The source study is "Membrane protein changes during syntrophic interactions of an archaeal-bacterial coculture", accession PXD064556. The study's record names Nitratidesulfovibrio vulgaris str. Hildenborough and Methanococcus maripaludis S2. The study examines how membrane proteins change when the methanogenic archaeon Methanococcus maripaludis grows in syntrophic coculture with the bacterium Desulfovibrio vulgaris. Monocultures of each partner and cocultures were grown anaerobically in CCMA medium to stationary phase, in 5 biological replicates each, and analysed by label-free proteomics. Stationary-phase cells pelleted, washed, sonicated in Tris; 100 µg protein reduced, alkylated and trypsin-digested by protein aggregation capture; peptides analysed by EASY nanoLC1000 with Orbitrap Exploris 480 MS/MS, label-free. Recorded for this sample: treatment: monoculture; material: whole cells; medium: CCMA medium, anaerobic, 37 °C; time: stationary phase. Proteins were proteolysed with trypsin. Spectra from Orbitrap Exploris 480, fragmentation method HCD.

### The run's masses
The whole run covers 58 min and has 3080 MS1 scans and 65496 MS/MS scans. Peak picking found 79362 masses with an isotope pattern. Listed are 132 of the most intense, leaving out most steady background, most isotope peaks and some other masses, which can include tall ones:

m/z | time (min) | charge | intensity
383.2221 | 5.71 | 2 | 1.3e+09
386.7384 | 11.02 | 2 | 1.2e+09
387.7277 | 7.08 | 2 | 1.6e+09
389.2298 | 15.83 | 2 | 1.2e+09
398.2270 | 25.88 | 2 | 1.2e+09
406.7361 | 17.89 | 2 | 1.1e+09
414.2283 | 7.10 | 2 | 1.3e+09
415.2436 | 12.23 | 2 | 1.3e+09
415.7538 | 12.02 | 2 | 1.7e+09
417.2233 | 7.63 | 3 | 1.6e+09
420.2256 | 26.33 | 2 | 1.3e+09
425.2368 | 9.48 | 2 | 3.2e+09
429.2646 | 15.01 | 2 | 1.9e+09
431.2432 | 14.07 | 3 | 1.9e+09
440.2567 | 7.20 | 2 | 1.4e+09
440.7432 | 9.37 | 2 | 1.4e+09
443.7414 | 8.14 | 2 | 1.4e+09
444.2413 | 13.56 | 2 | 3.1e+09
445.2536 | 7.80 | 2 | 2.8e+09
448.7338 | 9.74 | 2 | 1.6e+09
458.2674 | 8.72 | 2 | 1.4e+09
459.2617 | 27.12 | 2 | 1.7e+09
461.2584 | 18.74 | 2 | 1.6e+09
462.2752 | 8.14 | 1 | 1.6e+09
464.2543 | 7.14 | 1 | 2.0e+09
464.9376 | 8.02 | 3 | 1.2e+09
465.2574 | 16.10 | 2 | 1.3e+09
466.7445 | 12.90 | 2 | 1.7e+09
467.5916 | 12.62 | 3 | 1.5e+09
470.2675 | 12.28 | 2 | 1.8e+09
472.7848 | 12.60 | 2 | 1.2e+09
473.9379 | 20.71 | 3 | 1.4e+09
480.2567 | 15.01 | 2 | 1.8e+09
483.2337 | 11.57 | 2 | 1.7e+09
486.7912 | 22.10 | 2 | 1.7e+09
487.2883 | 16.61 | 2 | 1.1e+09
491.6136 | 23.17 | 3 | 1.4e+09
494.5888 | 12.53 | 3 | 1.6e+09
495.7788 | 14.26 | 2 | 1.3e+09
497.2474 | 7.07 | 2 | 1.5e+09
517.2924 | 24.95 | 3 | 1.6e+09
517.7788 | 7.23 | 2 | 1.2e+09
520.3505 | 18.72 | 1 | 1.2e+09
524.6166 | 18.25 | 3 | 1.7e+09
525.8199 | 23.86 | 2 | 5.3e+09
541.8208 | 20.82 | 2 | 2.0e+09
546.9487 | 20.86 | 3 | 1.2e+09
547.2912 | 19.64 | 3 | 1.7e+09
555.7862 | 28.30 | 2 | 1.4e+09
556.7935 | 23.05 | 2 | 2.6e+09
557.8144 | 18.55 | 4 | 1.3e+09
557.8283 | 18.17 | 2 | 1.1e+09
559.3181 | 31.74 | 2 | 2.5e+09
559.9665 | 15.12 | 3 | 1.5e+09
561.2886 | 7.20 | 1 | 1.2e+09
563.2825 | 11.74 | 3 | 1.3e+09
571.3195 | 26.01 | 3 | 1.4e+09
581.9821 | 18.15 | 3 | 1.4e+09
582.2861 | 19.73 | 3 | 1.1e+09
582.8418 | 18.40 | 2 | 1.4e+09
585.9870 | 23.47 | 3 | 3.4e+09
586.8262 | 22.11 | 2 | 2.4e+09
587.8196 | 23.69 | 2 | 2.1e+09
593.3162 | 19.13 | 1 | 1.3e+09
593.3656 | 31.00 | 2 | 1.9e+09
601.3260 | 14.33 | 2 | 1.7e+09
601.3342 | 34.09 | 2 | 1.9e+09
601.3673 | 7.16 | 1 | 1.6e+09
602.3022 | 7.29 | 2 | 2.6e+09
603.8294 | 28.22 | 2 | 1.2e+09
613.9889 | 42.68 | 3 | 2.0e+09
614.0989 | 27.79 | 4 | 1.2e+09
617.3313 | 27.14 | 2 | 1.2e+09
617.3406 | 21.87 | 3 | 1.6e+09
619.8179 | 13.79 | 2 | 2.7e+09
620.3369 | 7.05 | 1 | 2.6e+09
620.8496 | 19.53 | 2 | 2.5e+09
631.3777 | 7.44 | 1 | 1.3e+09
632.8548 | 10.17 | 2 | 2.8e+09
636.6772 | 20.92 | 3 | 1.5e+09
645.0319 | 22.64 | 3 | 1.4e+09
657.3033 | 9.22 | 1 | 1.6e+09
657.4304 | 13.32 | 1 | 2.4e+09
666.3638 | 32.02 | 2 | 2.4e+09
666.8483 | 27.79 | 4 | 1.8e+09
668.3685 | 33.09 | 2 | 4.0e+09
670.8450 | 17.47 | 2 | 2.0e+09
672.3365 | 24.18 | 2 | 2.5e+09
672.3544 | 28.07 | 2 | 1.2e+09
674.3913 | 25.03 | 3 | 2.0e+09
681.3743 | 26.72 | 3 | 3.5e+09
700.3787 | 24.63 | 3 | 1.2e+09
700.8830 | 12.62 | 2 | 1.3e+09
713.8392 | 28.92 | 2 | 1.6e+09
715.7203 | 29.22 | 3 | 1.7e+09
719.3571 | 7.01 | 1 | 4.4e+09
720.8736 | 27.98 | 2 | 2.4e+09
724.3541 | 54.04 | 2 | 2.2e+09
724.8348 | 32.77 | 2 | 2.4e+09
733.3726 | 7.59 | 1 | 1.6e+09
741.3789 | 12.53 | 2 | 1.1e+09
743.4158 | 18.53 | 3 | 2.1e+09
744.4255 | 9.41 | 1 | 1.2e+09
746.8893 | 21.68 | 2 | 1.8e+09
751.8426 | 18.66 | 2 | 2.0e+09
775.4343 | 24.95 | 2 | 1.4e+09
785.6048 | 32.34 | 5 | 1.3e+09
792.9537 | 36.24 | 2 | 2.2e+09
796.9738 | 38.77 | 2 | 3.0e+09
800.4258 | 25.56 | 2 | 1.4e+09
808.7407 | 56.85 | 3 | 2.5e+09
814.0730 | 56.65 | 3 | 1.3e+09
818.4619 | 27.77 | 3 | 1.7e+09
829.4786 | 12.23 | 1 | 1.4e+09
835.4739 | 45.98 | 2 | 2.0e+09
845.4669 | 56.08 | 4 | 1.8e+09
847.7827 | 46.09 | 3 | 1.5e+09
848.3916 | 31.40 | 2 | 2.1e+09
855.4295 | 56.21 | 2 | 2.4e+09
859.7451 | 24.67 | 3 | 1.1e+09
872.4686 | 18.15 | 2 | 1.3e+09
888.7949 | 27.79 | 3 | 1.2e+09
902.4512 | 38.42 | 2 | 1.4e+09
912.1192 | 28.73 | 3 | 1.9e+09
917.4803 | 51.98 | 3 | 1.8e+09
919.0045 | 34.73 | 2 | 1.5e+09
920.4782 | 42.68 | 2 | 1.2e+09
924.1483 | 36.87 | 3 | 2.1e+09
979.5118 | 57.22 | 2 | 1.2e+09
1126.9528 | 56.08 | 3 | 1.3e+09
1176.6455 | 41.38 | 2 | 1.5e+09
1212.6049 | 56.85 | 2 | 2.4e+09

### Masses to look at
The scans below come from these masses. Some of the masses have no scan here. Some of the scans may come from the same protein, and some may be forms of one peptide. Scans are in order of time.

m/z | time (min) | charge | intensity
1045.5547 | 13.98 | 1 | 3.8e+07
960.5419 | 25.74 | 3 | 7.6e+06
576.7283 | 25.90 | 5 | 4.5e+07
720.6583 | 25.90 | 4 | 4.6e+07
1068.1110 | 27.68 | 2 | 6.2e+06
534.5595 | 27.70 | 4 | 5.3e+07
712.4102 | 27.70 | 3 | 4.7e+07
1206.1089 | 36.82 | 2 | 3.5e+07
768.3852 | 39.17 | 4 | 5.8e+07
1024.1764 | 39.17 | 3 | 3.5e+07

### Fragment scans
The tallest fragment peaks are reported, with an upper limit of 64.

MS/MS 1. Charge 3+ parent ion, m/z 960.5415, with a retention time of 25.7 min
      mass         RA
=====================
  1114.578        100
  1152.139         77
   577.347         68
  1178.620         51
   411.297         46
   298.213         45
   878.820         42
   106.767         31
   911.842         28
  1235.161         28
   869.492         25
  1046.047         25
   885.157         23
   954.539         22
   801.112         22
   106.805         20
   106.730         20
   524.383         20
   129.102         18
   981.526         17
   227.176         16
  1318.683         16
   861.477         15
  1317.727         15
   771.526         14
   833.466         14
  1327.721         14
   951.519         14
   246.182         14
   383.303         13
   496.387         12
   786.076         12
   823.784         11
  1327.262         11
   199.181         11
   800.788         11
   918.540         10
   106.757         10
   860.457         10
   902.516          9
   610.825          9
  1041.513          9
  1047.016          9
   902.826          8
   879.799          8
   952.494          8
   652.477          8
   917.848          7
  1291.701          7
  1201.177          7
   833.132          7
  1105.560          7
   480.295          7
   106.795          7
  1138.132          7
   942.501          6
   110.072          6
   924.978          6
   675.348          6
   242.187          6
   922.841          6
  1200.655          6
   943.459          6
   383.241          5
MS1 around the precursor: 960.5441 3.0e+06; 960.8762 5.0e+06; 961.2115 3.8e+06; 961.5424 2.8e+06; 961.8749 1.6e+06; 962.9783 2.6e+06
Labelled peaks: 110.072 -> imm(H) | 129.102 -> y1-H2O | 199.181 -> a2 | 227.176 -> b2 | 242.187 -> int(LK) | 246.182 -> y2 | 298.213 -> b3 | 383.241 -> y3 | 383.303 -> a4 | 411.297 -> b4 | 480.295 -> y4 | 496.387 -> a5 | 524.383 -> b5 | 577.347 -> y5 | 610.825 -> y11++ | 652.477 -> b6 | 675.348 -> y12++ | 771.526 -> b7-H2O | 860.457 -> y15++ | 861.477 -> y22+++ | 885.157 -> y23+++ | 922.841 -> y24+++ | 924.978 -> y16++ | 954.539 -> p-H2O+++ | 981.526 -> y17++ | 1046.047 -> y18++ | 1105.560 -> y19-H2O++ | 1114.578 -> y19++ | 1152.139 -> b20++ | 1178.620 -> y20++ | 1200.655 -> b21++ | 1235.161 -> y21++ | 1291.701 -> y22++ | 1317.727 -> b23++
Rank 1: LLALLKHELEIKEEATERGEPPHVK
Certainty: 99%

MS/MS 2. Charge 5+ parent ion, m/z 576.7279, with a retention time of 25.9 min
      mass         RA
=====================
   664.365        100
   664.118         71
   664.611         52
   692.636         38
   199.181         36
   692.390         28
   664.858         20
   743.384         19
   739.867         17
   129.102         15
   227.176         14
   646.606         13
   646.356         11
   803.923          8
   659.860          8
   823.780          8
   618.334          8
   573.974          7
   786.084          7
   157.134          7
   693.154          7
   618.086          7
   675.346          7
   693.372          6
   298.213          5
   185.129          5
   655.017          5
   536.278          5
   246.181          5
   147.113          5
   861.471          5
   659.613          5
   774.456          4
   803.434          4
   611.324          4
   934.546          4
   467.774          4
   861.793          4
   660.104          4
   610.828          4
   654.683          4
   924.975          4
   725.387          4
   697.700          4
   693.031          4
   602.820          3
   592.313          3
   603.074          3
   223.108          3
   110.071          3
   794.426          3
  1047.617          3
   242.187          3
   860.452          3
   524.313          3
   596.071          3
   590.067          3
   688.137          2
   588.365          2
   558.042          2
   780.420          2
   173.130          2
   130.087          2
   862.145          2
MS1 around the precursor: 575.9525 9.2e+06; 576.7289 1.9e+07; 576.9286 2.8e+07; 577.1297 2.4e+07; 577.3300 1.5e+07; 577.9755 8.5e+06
Same neutral mass as scan 1, at another charge and at about the same time. Shared peaks include that scan's b2, b3, y2, y11++, y12++, y15++, y16++ and y22+++.
Labelled peaks: 110.071 -> imm(H) | 129.102 -> y1-H2O | 130.087 -> y1-NH3 | 147.113 -> y1 | 199.181 -> a2 | 227.176 -> b2 | 246.181 -> y2 | 298.213 -> b3 | 536.278 -> y14+++ | 573.974 -> y15+++ | 610.828 -> y11++ | 611.324 -> y11++ isotope | 654.683 -> y17+++ | 655.017 -> y17+++ isotope | 675.346 -> y12++ | 697.700 -> y18+++ | 739.867 -> y13++ | 743.384 -> y19+++ | 786.084 -> y20+++ | 803.923 -> y14++ | 823.780 -> y21+++ | 860.452 -> y15++ | 861.471 -> y22+++ | 924.975 -> y16++
Rank 1: LLALLKHELEIKEEATERGEPPHVK
Certainty: 99%

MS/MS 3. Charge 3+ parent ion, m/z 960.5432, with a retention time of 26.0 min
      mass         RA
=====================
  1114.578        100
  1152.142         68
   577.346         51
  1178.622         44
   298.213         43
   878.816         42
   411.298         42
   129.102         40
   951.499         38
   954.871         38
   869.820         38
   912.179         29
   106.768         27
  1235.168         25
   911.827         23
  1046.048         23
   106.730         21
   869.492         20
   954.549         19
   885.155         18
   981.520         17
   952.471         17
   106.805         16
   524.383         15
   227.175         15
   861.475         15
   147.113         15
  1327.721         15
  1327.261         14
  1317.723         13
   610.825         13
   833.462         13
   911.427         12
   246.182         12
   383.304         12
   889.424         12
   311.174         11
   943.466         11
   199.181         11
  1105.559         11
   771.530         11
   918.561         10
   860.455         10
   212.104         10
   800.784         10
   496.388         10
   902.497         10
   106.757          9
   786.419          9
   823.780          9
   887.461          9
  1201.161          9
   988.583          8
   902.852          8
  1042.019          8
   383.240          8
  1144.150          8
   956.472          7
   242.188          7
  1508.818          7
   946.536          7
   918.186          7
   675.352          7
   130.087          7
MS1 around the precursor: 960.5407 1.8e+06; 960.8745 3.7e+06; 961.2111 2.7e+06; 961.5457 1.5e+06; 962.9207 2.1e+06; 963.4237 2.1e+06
Same neutral mass as scan 2, at another charge and at about the same time. The peaks in common include scan 2's b2, b3, y1, y2, y11++, y12++, y15++ and y22+++.
Labelled peaks: 129.102 -> y1-H2O | 130.087 -> y1-NH3 | 147.113 -> y1 | 199.181 -> a2 | 227.175 -> b2 | 242.188 -> int(LK) | 246.182 -> y2 | 298.213 -> b3 | 383.240 -> y3 | 383.304 -> a4 | 411.298 -> b4 | 496.388 -> a5 | 524.383 -> b5 | 577.346 -> y5 | 610.825 -> y11++ | 675.352 -> y12++ | 771.530 -> b7-H2O | 860.455 -> y15++ | 861.475 -> y22+++ | 885.155 -> y23+++ | 902.497 -> y8-NH3 | 918.561 -> b8 | 954.549 -> p-H2O+++ | 954.871 -> p-NH3+++ | 981.520 -> y17++ | 1046.048 -> y18++ | 1105.559 -> y19-H2O++ | 1114.578 -> y19++ | 1152.142 -> b20++ | 1178.622 -> y20++ | 1235.168 -> y21++ | 1317.723 -> b23++
Rank 1: LLALLKHELEIKEEATERGEPPHVK
Certainty: 99%

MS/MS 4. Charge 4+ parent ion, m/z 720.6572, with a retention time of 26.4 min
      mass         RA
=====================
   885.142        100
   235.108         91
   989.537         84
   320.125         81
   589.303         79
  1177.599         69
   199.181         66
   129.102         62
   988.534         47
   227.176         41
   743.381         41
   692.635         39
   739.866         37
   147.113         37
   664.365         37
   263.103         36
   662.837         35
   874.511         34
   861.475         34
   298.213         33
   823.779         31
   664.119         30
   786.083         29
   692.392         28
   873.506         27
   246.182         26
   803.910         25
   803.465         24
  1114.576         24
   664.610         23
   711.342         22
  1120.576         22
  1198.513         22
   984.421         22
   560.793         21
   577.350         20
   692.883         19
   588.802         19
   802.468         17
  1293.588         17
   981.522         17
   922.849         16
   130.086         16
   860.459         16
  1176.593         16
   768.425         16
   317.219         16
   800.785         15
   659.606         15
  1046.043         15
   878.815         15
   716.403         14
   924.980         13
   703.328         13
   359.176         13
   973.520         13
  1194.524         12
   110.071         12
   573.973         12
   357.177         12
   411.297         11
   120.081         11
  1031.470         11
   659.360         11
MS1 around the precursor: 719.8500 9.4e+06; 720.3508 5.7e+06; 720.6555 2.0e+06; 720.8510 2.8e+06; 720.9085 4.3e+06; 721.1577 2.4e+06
Same neutral mass as scan 1, in a different charge state. Shared peaks include that scan's y15++, y16++, y17++, y18++, y19++, y22+++, y23+++ and y24+++.
Labelled peaks: 110.071 -> imm(H) | 129.102 -> y1-H2O | 130.086 -> y1-NH3 | 147.113 -> y1 | 199.181 -> a2 | 227.176 -> b2 | 246.182 -> y2 | 298.213 -> b3 | 411.297 -> b4 | 573.973 -> y15+++ | 577.350 -> y5 | 664.119 -> y23++++ | 664.365 -> y23++++ isotope | 664.610 -> y23++++ 2nd isotope | 716.403 -> p-NH3++++ | 739.866 -> y13++ | 743.381 -> y19+++ | 768.425 -> b20+++ | 786.083 -> y20+++ | 800.785 -> b21+++ | 803.910 -> y14++ | 823.779 -> y21+++ | 860.459 -> y15++ | 861.475 -> y22+++ | 878.815 -> b23+++ | 885.142 -> y23+++ | 922.849 -> y24+++ | 924.980 -> y16++ | 981.522 -> y17++ | 1046.043 -> y18++ | 1114.576 -> y19++
Rank 1: LLALLKHELEIKEEATERGEPPHVK
Certainty: 99%
Another precursor seems to contribute: DFGMDAEDLKAVK [z=2] - 263.103 -> b2 | 317.219 -> y3 | 320.125 -> b3 | 802.468 -> y7 | 873.506 -> y8 | 988.534 -> y9 | 1176.593 -> y11

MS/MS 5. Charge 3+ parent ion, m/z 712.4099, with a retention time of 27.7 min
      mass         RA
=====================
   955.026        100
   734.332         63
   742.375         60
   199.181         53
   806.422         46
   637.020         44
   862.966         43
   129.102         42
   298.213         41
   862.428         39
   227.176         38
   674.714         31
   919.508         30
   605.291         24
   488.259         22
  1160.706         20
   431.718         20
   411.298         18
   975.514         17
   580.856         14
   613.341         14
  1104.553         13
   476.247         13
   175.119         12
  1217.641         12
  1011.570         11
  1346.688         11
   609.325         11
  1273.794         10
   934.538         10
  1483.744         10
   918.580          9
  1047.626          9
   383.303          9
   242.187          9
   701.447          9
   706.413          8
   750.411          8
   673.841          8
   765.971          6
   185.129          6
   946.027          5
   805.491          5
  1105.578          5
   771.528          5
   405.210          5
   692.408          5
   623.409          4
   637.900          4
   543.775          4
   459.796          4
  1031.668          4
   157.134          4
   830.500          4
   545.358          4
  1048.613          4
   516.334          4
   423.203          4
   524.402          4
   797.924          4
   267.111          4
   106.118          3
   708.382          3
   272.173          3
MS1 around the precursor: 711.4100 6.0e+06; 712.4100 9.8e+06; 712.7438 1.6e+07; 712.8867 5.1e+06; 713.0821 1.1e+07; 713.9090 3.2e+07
Relative to scan 4, this peptide measures about 744.39 Da lighter. Shared peaks include scan 4's b2, b3 and b4. Moved by the same mass, divided by the ion's charge: scan 4's y14++ to 431.718 (y7++ here), y15++ to 488.259 (y8++ here), y17++ to 609.325 (y10++ here), y18++ to 673.841 (y11++ here), y19++ to 742.375 (y12++ here).
Labelled peaks: 157.134 -> int(LA-CO) | 175.119 -> y1 | 185.129 -> int(LA) | 199.181 -> a2 | 227.176 -> b2 | 242.187 -> int(LK) | 267.111 -> int(HE) | 298.213 -> b3 | 383.303 -> a4 | 405.210 -> y3 | 411.298 -> b4 | 423.203 -> y7-NH3++ | 431.718 -> y7++ | 459.796 -> b8++ | 476.247 -> y4 | 488.259 -> y8++ | 516.334 -> b9++ | 543.775 -> y9-H2O++ | 580.856 -> b10++ | 605.291 -> y5 | 609.325 -> y10++ | 613.341 -> y15+++ | 637.020 -> y16+++ | 673.841 -> y11++ | 674.714 -> y17+++ | 701.447 -> b12++ | 734.332 -> y6 | 742.375 -> y12++ | 765.971 -> b13++ | 771.528 -> b7-H2O | 806.422 -> y13++ | 862.428 -> y7 | 862.966 -> y14++ | 918.580 -> b8 | 919.508 -> y15++ | 946.027 -> y16-H2O++ | 955.026 -> y16++ | 975.514 -> y8 | 1011.570 -> y17++ | 1031.668 -> b9 | 1104.553 -> y9 | 1160.706 -> b10 | 1217.641 -> y10 | 1273.794 -> b11 | 1346.688 -> y11 | 1483.744 -> y12
Rank 1: LLALLKHELEIKEEATER
Certainty: 99%

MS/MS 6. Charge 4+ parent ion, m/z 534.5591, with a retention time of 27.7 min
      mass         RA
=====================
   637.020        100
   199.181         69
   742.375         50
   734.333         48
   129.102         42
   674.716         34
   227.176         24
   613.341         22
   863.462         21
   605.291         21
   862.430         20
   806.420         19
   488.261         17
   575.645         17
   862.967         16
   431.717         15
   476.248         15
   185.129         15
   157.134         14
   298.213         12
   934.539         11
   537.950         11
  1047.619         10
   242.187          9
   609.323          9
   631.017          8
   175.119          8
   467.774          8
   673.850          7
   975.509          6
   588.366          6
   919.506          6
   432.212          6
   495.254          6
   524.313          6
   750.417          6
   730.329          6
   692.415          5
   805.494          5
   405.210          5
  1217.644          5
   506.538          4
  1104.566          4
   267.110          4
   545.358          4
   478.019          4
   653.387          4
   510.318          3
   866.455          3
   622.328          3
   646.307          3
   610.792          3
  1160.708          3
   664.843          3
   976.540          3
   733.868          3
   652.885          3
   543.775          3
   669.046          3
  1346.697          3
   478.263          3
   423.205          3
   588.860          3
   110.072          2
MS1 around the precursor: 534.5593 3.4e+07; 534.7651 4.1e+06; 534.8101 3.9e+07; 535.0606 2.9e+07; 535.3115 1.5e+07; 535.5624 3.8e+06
The same neutral mass as scan 5, at another charge and at about the same time. The peaks in common include scan 5's y11++, y12++, y13++, y14++, y15++, y15+++, y16+++ and y17+++.
Labelled peaks: 110.072 -> imm(H) | 157.134 -> int(LA-CO) | 175.119 -> y1 | 185.129 -> int(LA) | 199.181 -> a2 | 227.176 -> b2 | 242.187 -> int(LK) | 267.110 -> int(HE) | 298.213 -> b3 | 405.210 -> y3 | 423.205 -> y7-NH3++ | 431.717 -> y7++ | 476.248 -> y4 | 478.019 -> y16++++ | 488.261 -> y8++ | 495.254 -> y12+++ | 537.950 -> y13+++ | 543.775 -> y9-H2O++ | 575.645 -> y14+++ | 605.291 -> y5 | 609.323 -> y10++ | 613.341 -> y15+++ | 637.020 -> y16+++ | 664.843 -> y11-H2O++ | 673.850 -> y11++ | 674.716 -> y17+++ | 733.868 -> y12-NH3++ | 734.333 -> y6 | 742.375 -> y12++ | 806.420 -> y13++ | 862.430 -> y7 | 862.967 -> y14++ | 863.462 -> y14++ isotope | 919.506 -> y15++ | 975.509 -> y8 | 1104.566 -> y9 | 1160.708 -> b10 | 1217.644 -> y10
Rank 1: LLALLKHELEIKEEATER
Certainty: 99%

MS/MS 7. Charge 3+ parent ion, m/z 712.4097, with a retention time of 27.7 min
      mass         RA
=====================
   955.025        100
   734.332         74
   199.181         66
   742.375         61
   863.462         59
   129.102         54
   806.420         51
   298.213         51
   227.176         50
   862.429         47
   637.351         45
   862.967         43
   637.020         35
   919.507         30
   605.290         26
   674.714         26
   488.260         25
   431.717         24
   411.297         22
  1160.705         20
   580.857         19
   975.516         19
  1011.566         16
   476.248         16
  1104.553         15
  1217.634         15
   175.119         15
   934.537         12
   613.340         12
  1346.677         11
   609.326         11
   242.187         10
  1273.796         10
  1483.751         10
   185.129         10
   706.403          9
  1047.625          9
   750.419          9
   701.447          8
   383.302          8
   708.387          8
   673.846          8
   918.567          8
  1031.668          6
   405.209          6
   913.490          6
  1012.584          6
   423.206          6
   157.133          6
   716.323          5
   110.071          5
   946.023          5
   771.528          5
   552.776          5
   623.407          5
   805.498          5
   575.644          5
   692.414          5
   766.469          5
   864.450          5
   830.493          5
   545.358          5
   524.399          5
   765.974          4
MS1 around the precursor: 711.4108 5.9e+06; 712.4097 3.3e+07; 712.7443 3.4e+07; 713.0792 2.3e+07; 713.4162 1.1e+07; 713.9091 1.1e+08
The same neutral mass as scan 6, in a different charge state and at about the same time. Shared peaks include scan 6's y11++, y12++, y13++, y14++, y15++, y15+++, y16+++ and y17+++.
Labelled peaks: 110.071 -> imm(H) | 157.133 -> int(LA-CO) | 175.119 -> y1 | 185.129 -> int(LA) | 199.181 -> a2 | 227.176 -> b2 | 242.187 -> int(LK) | 298.213 -> b3 | 383.302 -> a4 | 405.209 -> y3 | 411.297 -> b4 | 423.206 -> y7-NH3++ | 431.717 -> y7++ | 476.248 -> y4 | 488.260 -> y8++ | 552.776 -> y9++ | 580.857 -> b10++ | 605.290 -> y5 | 609.326 -> y10++ | 613.340 -> y15+++ | 637.020 -> y16+++ | 637.351 -> y16+++ isotope | 673.846 -> y11++ | 674.714 -> y17+++ | 701.447 -> b12++ | 706.403 -> p-H2O+++ | 716.323 -> y6-H2O | 734.332 -> y6 | 742.375 -> y12++ | 765.974 -> b13++ | 766.469 -> b13++ isotope | 771.528 -> b7-H2O | 806.420 -> y13++ | 830.493 -> b14++ | 862.429 -> y7 | 862.967 -> y14++ | 863.462 -> y14++ isotope | 919.507 -> y15++ | 946.023 -> y16-H2O++ | 955.025 -> y16++ | 975.516 -> y8 | 1011.566 -> y17++ | 1031.668 -> b9 | 1104.553 -> y9 | 1160.705 -> b10 | 1217.634 -> y10 | 1273.796 -> b11 | 1346.677 -> y11 | 1483.751 -> y12
Rank 1: LLALLKHELEIKEEATER
Certainty: 99%

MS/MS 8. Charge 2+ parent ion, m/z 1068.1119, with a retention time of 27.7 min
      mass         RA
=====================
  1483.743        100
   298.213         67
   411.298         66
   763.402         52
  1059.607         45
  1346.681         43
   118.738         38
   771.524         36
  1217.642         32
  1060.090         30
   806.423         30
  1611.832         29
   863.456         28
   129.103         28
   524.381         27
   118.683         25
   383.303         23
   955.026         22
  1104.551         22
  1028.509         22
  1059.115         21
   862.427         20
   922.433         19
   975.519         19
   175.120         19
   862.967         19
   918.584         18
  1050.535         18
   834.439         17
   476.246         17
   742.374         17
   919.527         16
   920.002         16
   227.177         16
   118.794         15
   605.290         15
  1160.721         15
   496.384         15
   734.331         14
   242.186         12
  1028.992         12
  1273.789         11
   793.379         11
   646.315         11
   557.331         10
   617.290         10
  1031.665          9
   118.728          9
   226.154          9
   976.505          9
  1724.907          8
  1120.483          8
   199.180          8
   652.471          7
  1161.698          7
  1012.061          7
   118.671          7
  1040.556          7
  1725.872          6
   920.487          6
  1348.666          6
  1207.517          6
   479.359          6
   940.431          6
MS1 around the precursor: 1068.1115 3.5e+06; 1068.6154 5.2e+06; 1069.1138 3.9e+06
The same neutral mass as scan 5, at another charge and at about the same time. The peaks in common include scan 5's y9, y10, y11, y12, y12++, y13++, y14++ and y16++.
Labelled peaks: 175.120 -> y1 | 199.180 -> a2 | 227.177 -> b2 | 242.186 -> int(LK) | 298.213 -> b3 | 383.303 -> a4 | 411.298 -> b4 | 476.246 -> y4 | 496.384 -> a5 | 524.381 -> b5 | 605.290 -> y5 | 652.471 -> b6 | 734.331 -> y6 | 742.374 -> y12++ | 771.524 -> b7-H2O | 806.423 -> y13++ | 862.427 -> y7 | 862.967 -> y14++ | 918.584 -> b8 | 955.026 -> y16++ | 975.519 -> y8 | 1031.665 -> b9 | 1059.115 -> p-H2O++ | 1059.607 -> p-NH3++ | 1104.551 -> y9 | 1217.642 -> y10 | 1273.789 -> b11 | 1346.681 -> y11 | 1483.743 -> y12 | 1611.832 -> y13 | 1724.907 -> y14
Rank 1: LLALLKHELEIKEEATER
Certainty: 99%

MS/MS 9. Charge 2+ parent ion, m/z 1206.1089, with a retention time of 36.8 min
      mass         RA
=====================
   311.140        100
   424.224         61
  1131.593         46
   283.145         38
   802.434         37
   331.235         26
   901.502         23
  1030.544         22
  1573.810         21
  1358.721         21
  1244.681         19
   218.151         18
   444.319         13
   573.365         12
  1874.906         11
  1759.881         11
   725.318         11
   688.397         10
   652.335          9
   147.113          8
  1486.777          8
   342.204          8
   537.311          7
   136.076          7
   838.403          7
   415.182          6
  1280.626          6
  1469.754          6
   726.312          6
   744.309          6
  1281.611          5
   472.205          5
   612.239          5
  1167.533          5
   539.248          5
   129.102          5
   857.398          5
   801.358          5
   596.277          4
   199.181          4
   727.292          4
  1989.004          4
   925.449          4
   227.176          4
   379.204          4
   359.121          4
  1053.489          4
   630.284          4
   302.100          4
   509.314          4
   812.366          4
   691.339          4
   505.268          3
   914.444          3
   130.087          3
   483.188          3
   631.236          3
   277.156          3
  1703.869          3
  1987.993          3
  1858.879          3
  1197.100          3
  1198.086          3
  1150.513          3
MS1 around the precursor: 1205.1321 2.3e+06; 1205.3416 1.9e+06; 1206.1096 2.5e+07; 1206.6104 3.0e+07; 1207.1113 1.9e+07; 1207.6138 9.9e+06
Labelled peaks: 129.102 -> y1-H2O | 130.087 -> y1-NH3 | 136.076 -> imm(Y) | 147.113 -> y1 | 199.181 -> int(II-CO) | 218.151 -> y2 | 227.176 -> int(II) | 277.156 -> int(YI) | 283.145 -> a2 | 302.100 -> int(DGE) | 311.140 -> b2 | 331.235 -> y3 | 342.204 -> int(IID) | 359.121 -> int(NDE) | 415.182 -> int(IDGE) | 424.224 -> b3 | 444.319 -> y4 | 472.205 -> int(NDEI) | 505.268 -> int(YIID) | 509.314 -> a4 | 537.311 -> b4 | 573.365 -> y5 | 652.335 -> b5 | 688.397 -> y6 | 802.434 -> y7 | 838.403 -> b7 | 901.502 -> y8 | 1030.544 -> y9 | 1053.489 -> b9 | 1131.593 -> y10 | 1150.513 -> b10-NH3 | 1167.533 -> b10 | 1197.100 -> p-H2O++ | 1244.681 -> y11 | 1280.626 -> b11 | 1358.721 -> y12 | 1469.754 -> y13-NH3 | 1486.777 -> y13 | 1573.810 -> y14 | 1759.881 -> y16 | 1874.906 -> y17 | 1987.993 -> y18 | 1989.004 -> y18 isotope
Rank 1: FYIIDGESQNLTEVNDEIIAK
Certainty: 99%

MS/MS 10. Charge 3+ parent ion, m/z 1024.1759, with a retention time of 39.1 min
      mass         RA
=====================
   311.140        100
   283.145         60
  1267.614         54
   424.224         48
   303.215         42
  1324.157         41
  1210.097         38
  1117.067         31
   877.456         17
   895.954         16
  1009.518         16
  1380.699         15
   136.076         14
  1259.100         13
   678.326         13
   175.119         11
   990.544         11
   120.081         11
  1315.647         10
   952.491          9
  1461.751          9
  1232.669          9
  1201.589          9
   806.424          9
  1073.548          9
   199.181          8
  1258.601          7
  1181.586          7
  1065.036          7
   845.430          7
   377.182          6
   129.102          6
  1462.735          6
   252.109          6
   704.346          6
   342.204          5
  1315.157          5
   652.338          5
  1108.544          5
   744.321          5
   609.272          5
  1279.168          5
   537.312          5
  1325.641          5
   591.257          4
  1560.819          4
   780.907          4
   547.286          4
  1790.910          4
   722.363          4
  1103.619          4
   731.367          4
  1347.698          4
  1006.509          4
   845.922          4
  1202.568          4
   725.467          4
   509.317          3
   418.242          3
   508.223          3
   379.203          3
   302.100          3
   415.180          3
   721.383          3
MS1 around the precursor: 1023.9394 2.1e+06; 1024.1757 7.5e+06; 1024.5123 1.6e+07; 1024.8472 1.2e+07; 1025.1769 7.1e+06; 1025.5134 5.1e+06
Relative to scan 9, the neutral mass is about 659.30 Da heavier. The peaks in common include scan 9's b2, b3, b4 and b5. Shifted by that mass: that scan's y1 to 806.424 (y6 here), y2 to 877.456 (y7 here), y3 to 990.544 (y8 here), y4 to 1103.619 (y9 here), y5 to 1232.669 (y10 here).
Labelled peaks: 120.081 -> imm(F) | 136.076 -> imm(Y) | 175.119 -> y1 | 283.145 -> a2 | 302.100 -> int(DGE) | 303.215 -> y2 | 311.140 -> b2 | 342.204 -> int(IID) | 418.242 -> y3 | 424.224 -> b3 | 509.317 -> a4 | 537.312 -> b4 | 547.286 -> y4 | 652.338 -> b5 | 678.326 -> y5 | 722.363 -> y12-H2O++ | 731.367 -> y12++ | 780.907 -> y13++ | 806.424 -> y6 | 845.430 -> y14++ | 877.456 -> y7 | 895.954 -> y15++ | 952.491 -> y16++ | 990.544 -> y8 | 1009.518 -> y17++ | 1065.036 -> y18-NH3++ | 1073.548 -> y18++ | 1103.619 -> y9 | 1108.544 -> y19-NH3++ | 1117.067 -> y19++ | 1181.586 -> y20++ | 1201.589 -> y21-NH3++ | 1210.097 -> y21++ | 1232.669 -> y10 | 1258.601 -> y22-H2O++ | 1259.100 -> y22-NH3++ | 1267.614 -> y22++ | 1315.157 -> y23-H2O++ | 1315.647 -> y23-NH3++ | 1324.157 -> y23++ | 1347.698 -> y11 | 1380.699 -> y24++ | 1461.751 -> y12 | 1560.819 -> y13 | 1790.910 -> y15
Rank 1: FYIIDGESQNLTEVNDEIIAKMEDKR
Certainty: 99%

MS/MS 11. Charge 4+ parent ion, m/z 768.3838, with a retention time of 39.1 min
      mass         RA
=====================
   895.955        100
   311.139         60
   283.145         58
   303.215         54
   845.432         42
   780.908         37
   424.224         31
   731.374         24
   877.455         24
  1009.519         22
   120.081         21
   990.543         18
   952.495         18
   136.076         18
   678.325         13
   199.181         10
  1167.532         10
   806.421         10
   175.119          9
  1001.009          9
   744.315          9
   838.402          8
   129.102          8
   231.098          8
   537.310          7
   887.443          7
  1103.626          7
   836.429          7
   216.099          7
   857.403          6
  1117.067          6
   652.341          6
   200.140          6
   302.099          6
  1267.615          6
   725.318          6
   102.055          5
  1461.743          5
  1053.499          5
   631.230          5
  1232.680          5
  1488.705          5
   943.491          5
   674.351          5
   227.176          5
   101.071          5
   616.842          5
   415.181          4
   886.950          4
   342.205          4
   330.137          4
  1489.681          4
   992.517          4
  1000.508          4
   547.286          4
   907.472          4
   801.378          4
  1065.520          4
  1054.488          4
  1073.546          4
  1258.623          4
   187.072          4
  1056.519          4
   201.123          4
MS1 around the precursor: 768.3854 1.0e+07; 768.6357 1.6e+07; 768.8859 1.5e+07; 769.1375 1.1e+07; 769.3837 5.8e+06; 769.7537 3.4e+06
Same neutral mass as scan 10, in a different charge state and at about the same time. The peaks in common include that scan's y13++, y14++, y15++, y16++, y17++, y18++, y19++ and y22++.
Labelled peaks: 101.071 -> imm(Q) | 102.055 -> imm(E) | 120.081 -> imm(F) | 136.076 -> imm(Y) | 175.119 -> y1 | 187.072 -> int(GE) | 199.181 -> int(II-CO) | 200.140 -> int(AK) | 216.099 -> int(SQ) | 227.176 -> int(II) | 231.098 -> int(TE) | 283.145 -> a2 | 302.099 -> int(DGE) | 303.215 -> y2 | 311.139 -> b2 | 342.205 -> int(IID) | 415.181 -> int(IDGE) | 424.224 -> b3 | 537.310 -> b4 | 547.286 -> y4 | 616.842 -> y10++ | 652.341 -> b5 | 674.351 -> y11++ | 678.325 -> y5 | 731.374 -> y12++ | 780.908 -> y13++ | 806.421 -> y6 | 836.429 -> y14-H2O++ | 838.402 -> b7 | 845.432 -> y14++ | 877.455 -> y7 | 886.950 -> y15-H2O++ | 887.443 -> y15-NH3++ | 895.955 -> y15++ | 943.491 -> y16-H2O++ | 952.495 -> y16++ | 990.543 -> y8 | 1000.508 -> y17-H2O++ | 1001.009 -> y17-NH3++ | 1009.519 -> y17++ | 1053.499 -> b9 | 1073.546 -> y18++ | 1103.626 -> y9 | 1117.067 -> y19++ | 1167.532 -> b10 | 1232.680 -> y10 | 1267.615 -> y22++ | 1461.743 -> y12
Rank 1: FYIIDGESQNLTEVNDEIIAKMEDKR
Certainty: 99%

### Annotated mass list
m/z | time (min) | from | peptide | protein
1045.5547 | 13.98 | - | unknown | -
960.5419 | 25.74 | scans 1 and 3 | LLALLKHELEIKEEATERGEPPHVK | thrS
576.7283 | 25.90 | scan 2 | LLALLKHELEIKEEATERGEPPHVK | thrS
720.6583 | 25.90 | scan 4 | LLALLKHELEIKEEATERGEPPHVK | thrS
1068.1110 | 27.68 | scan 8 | LLALLKHELEIKEEATER | thrS
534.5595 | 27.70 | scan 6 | LLALLKHELEIKEEATER | thrS
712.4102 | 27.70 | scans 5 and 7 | LLALLKHELEIKEEATER | thrS
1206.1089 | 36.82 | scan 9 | FYIIDGESQNLTEVNDEIIAK | thrS
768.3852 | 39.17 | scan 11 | FYIIDGESQNLTEVNDEIIAKMEDKR | thrS
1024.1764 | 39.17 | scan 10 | FYIIDGESQNLTEVNDEIIAKMEDKR | thrS

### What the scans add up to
- Scans 1, 2, 3, 4, 5, 6, 7, 8, 9, 10 and 11: 4 peptides of Threonine--tRNA ligase (thrS, Q6M057). These scans cover residues 152-202 of its 622 residues.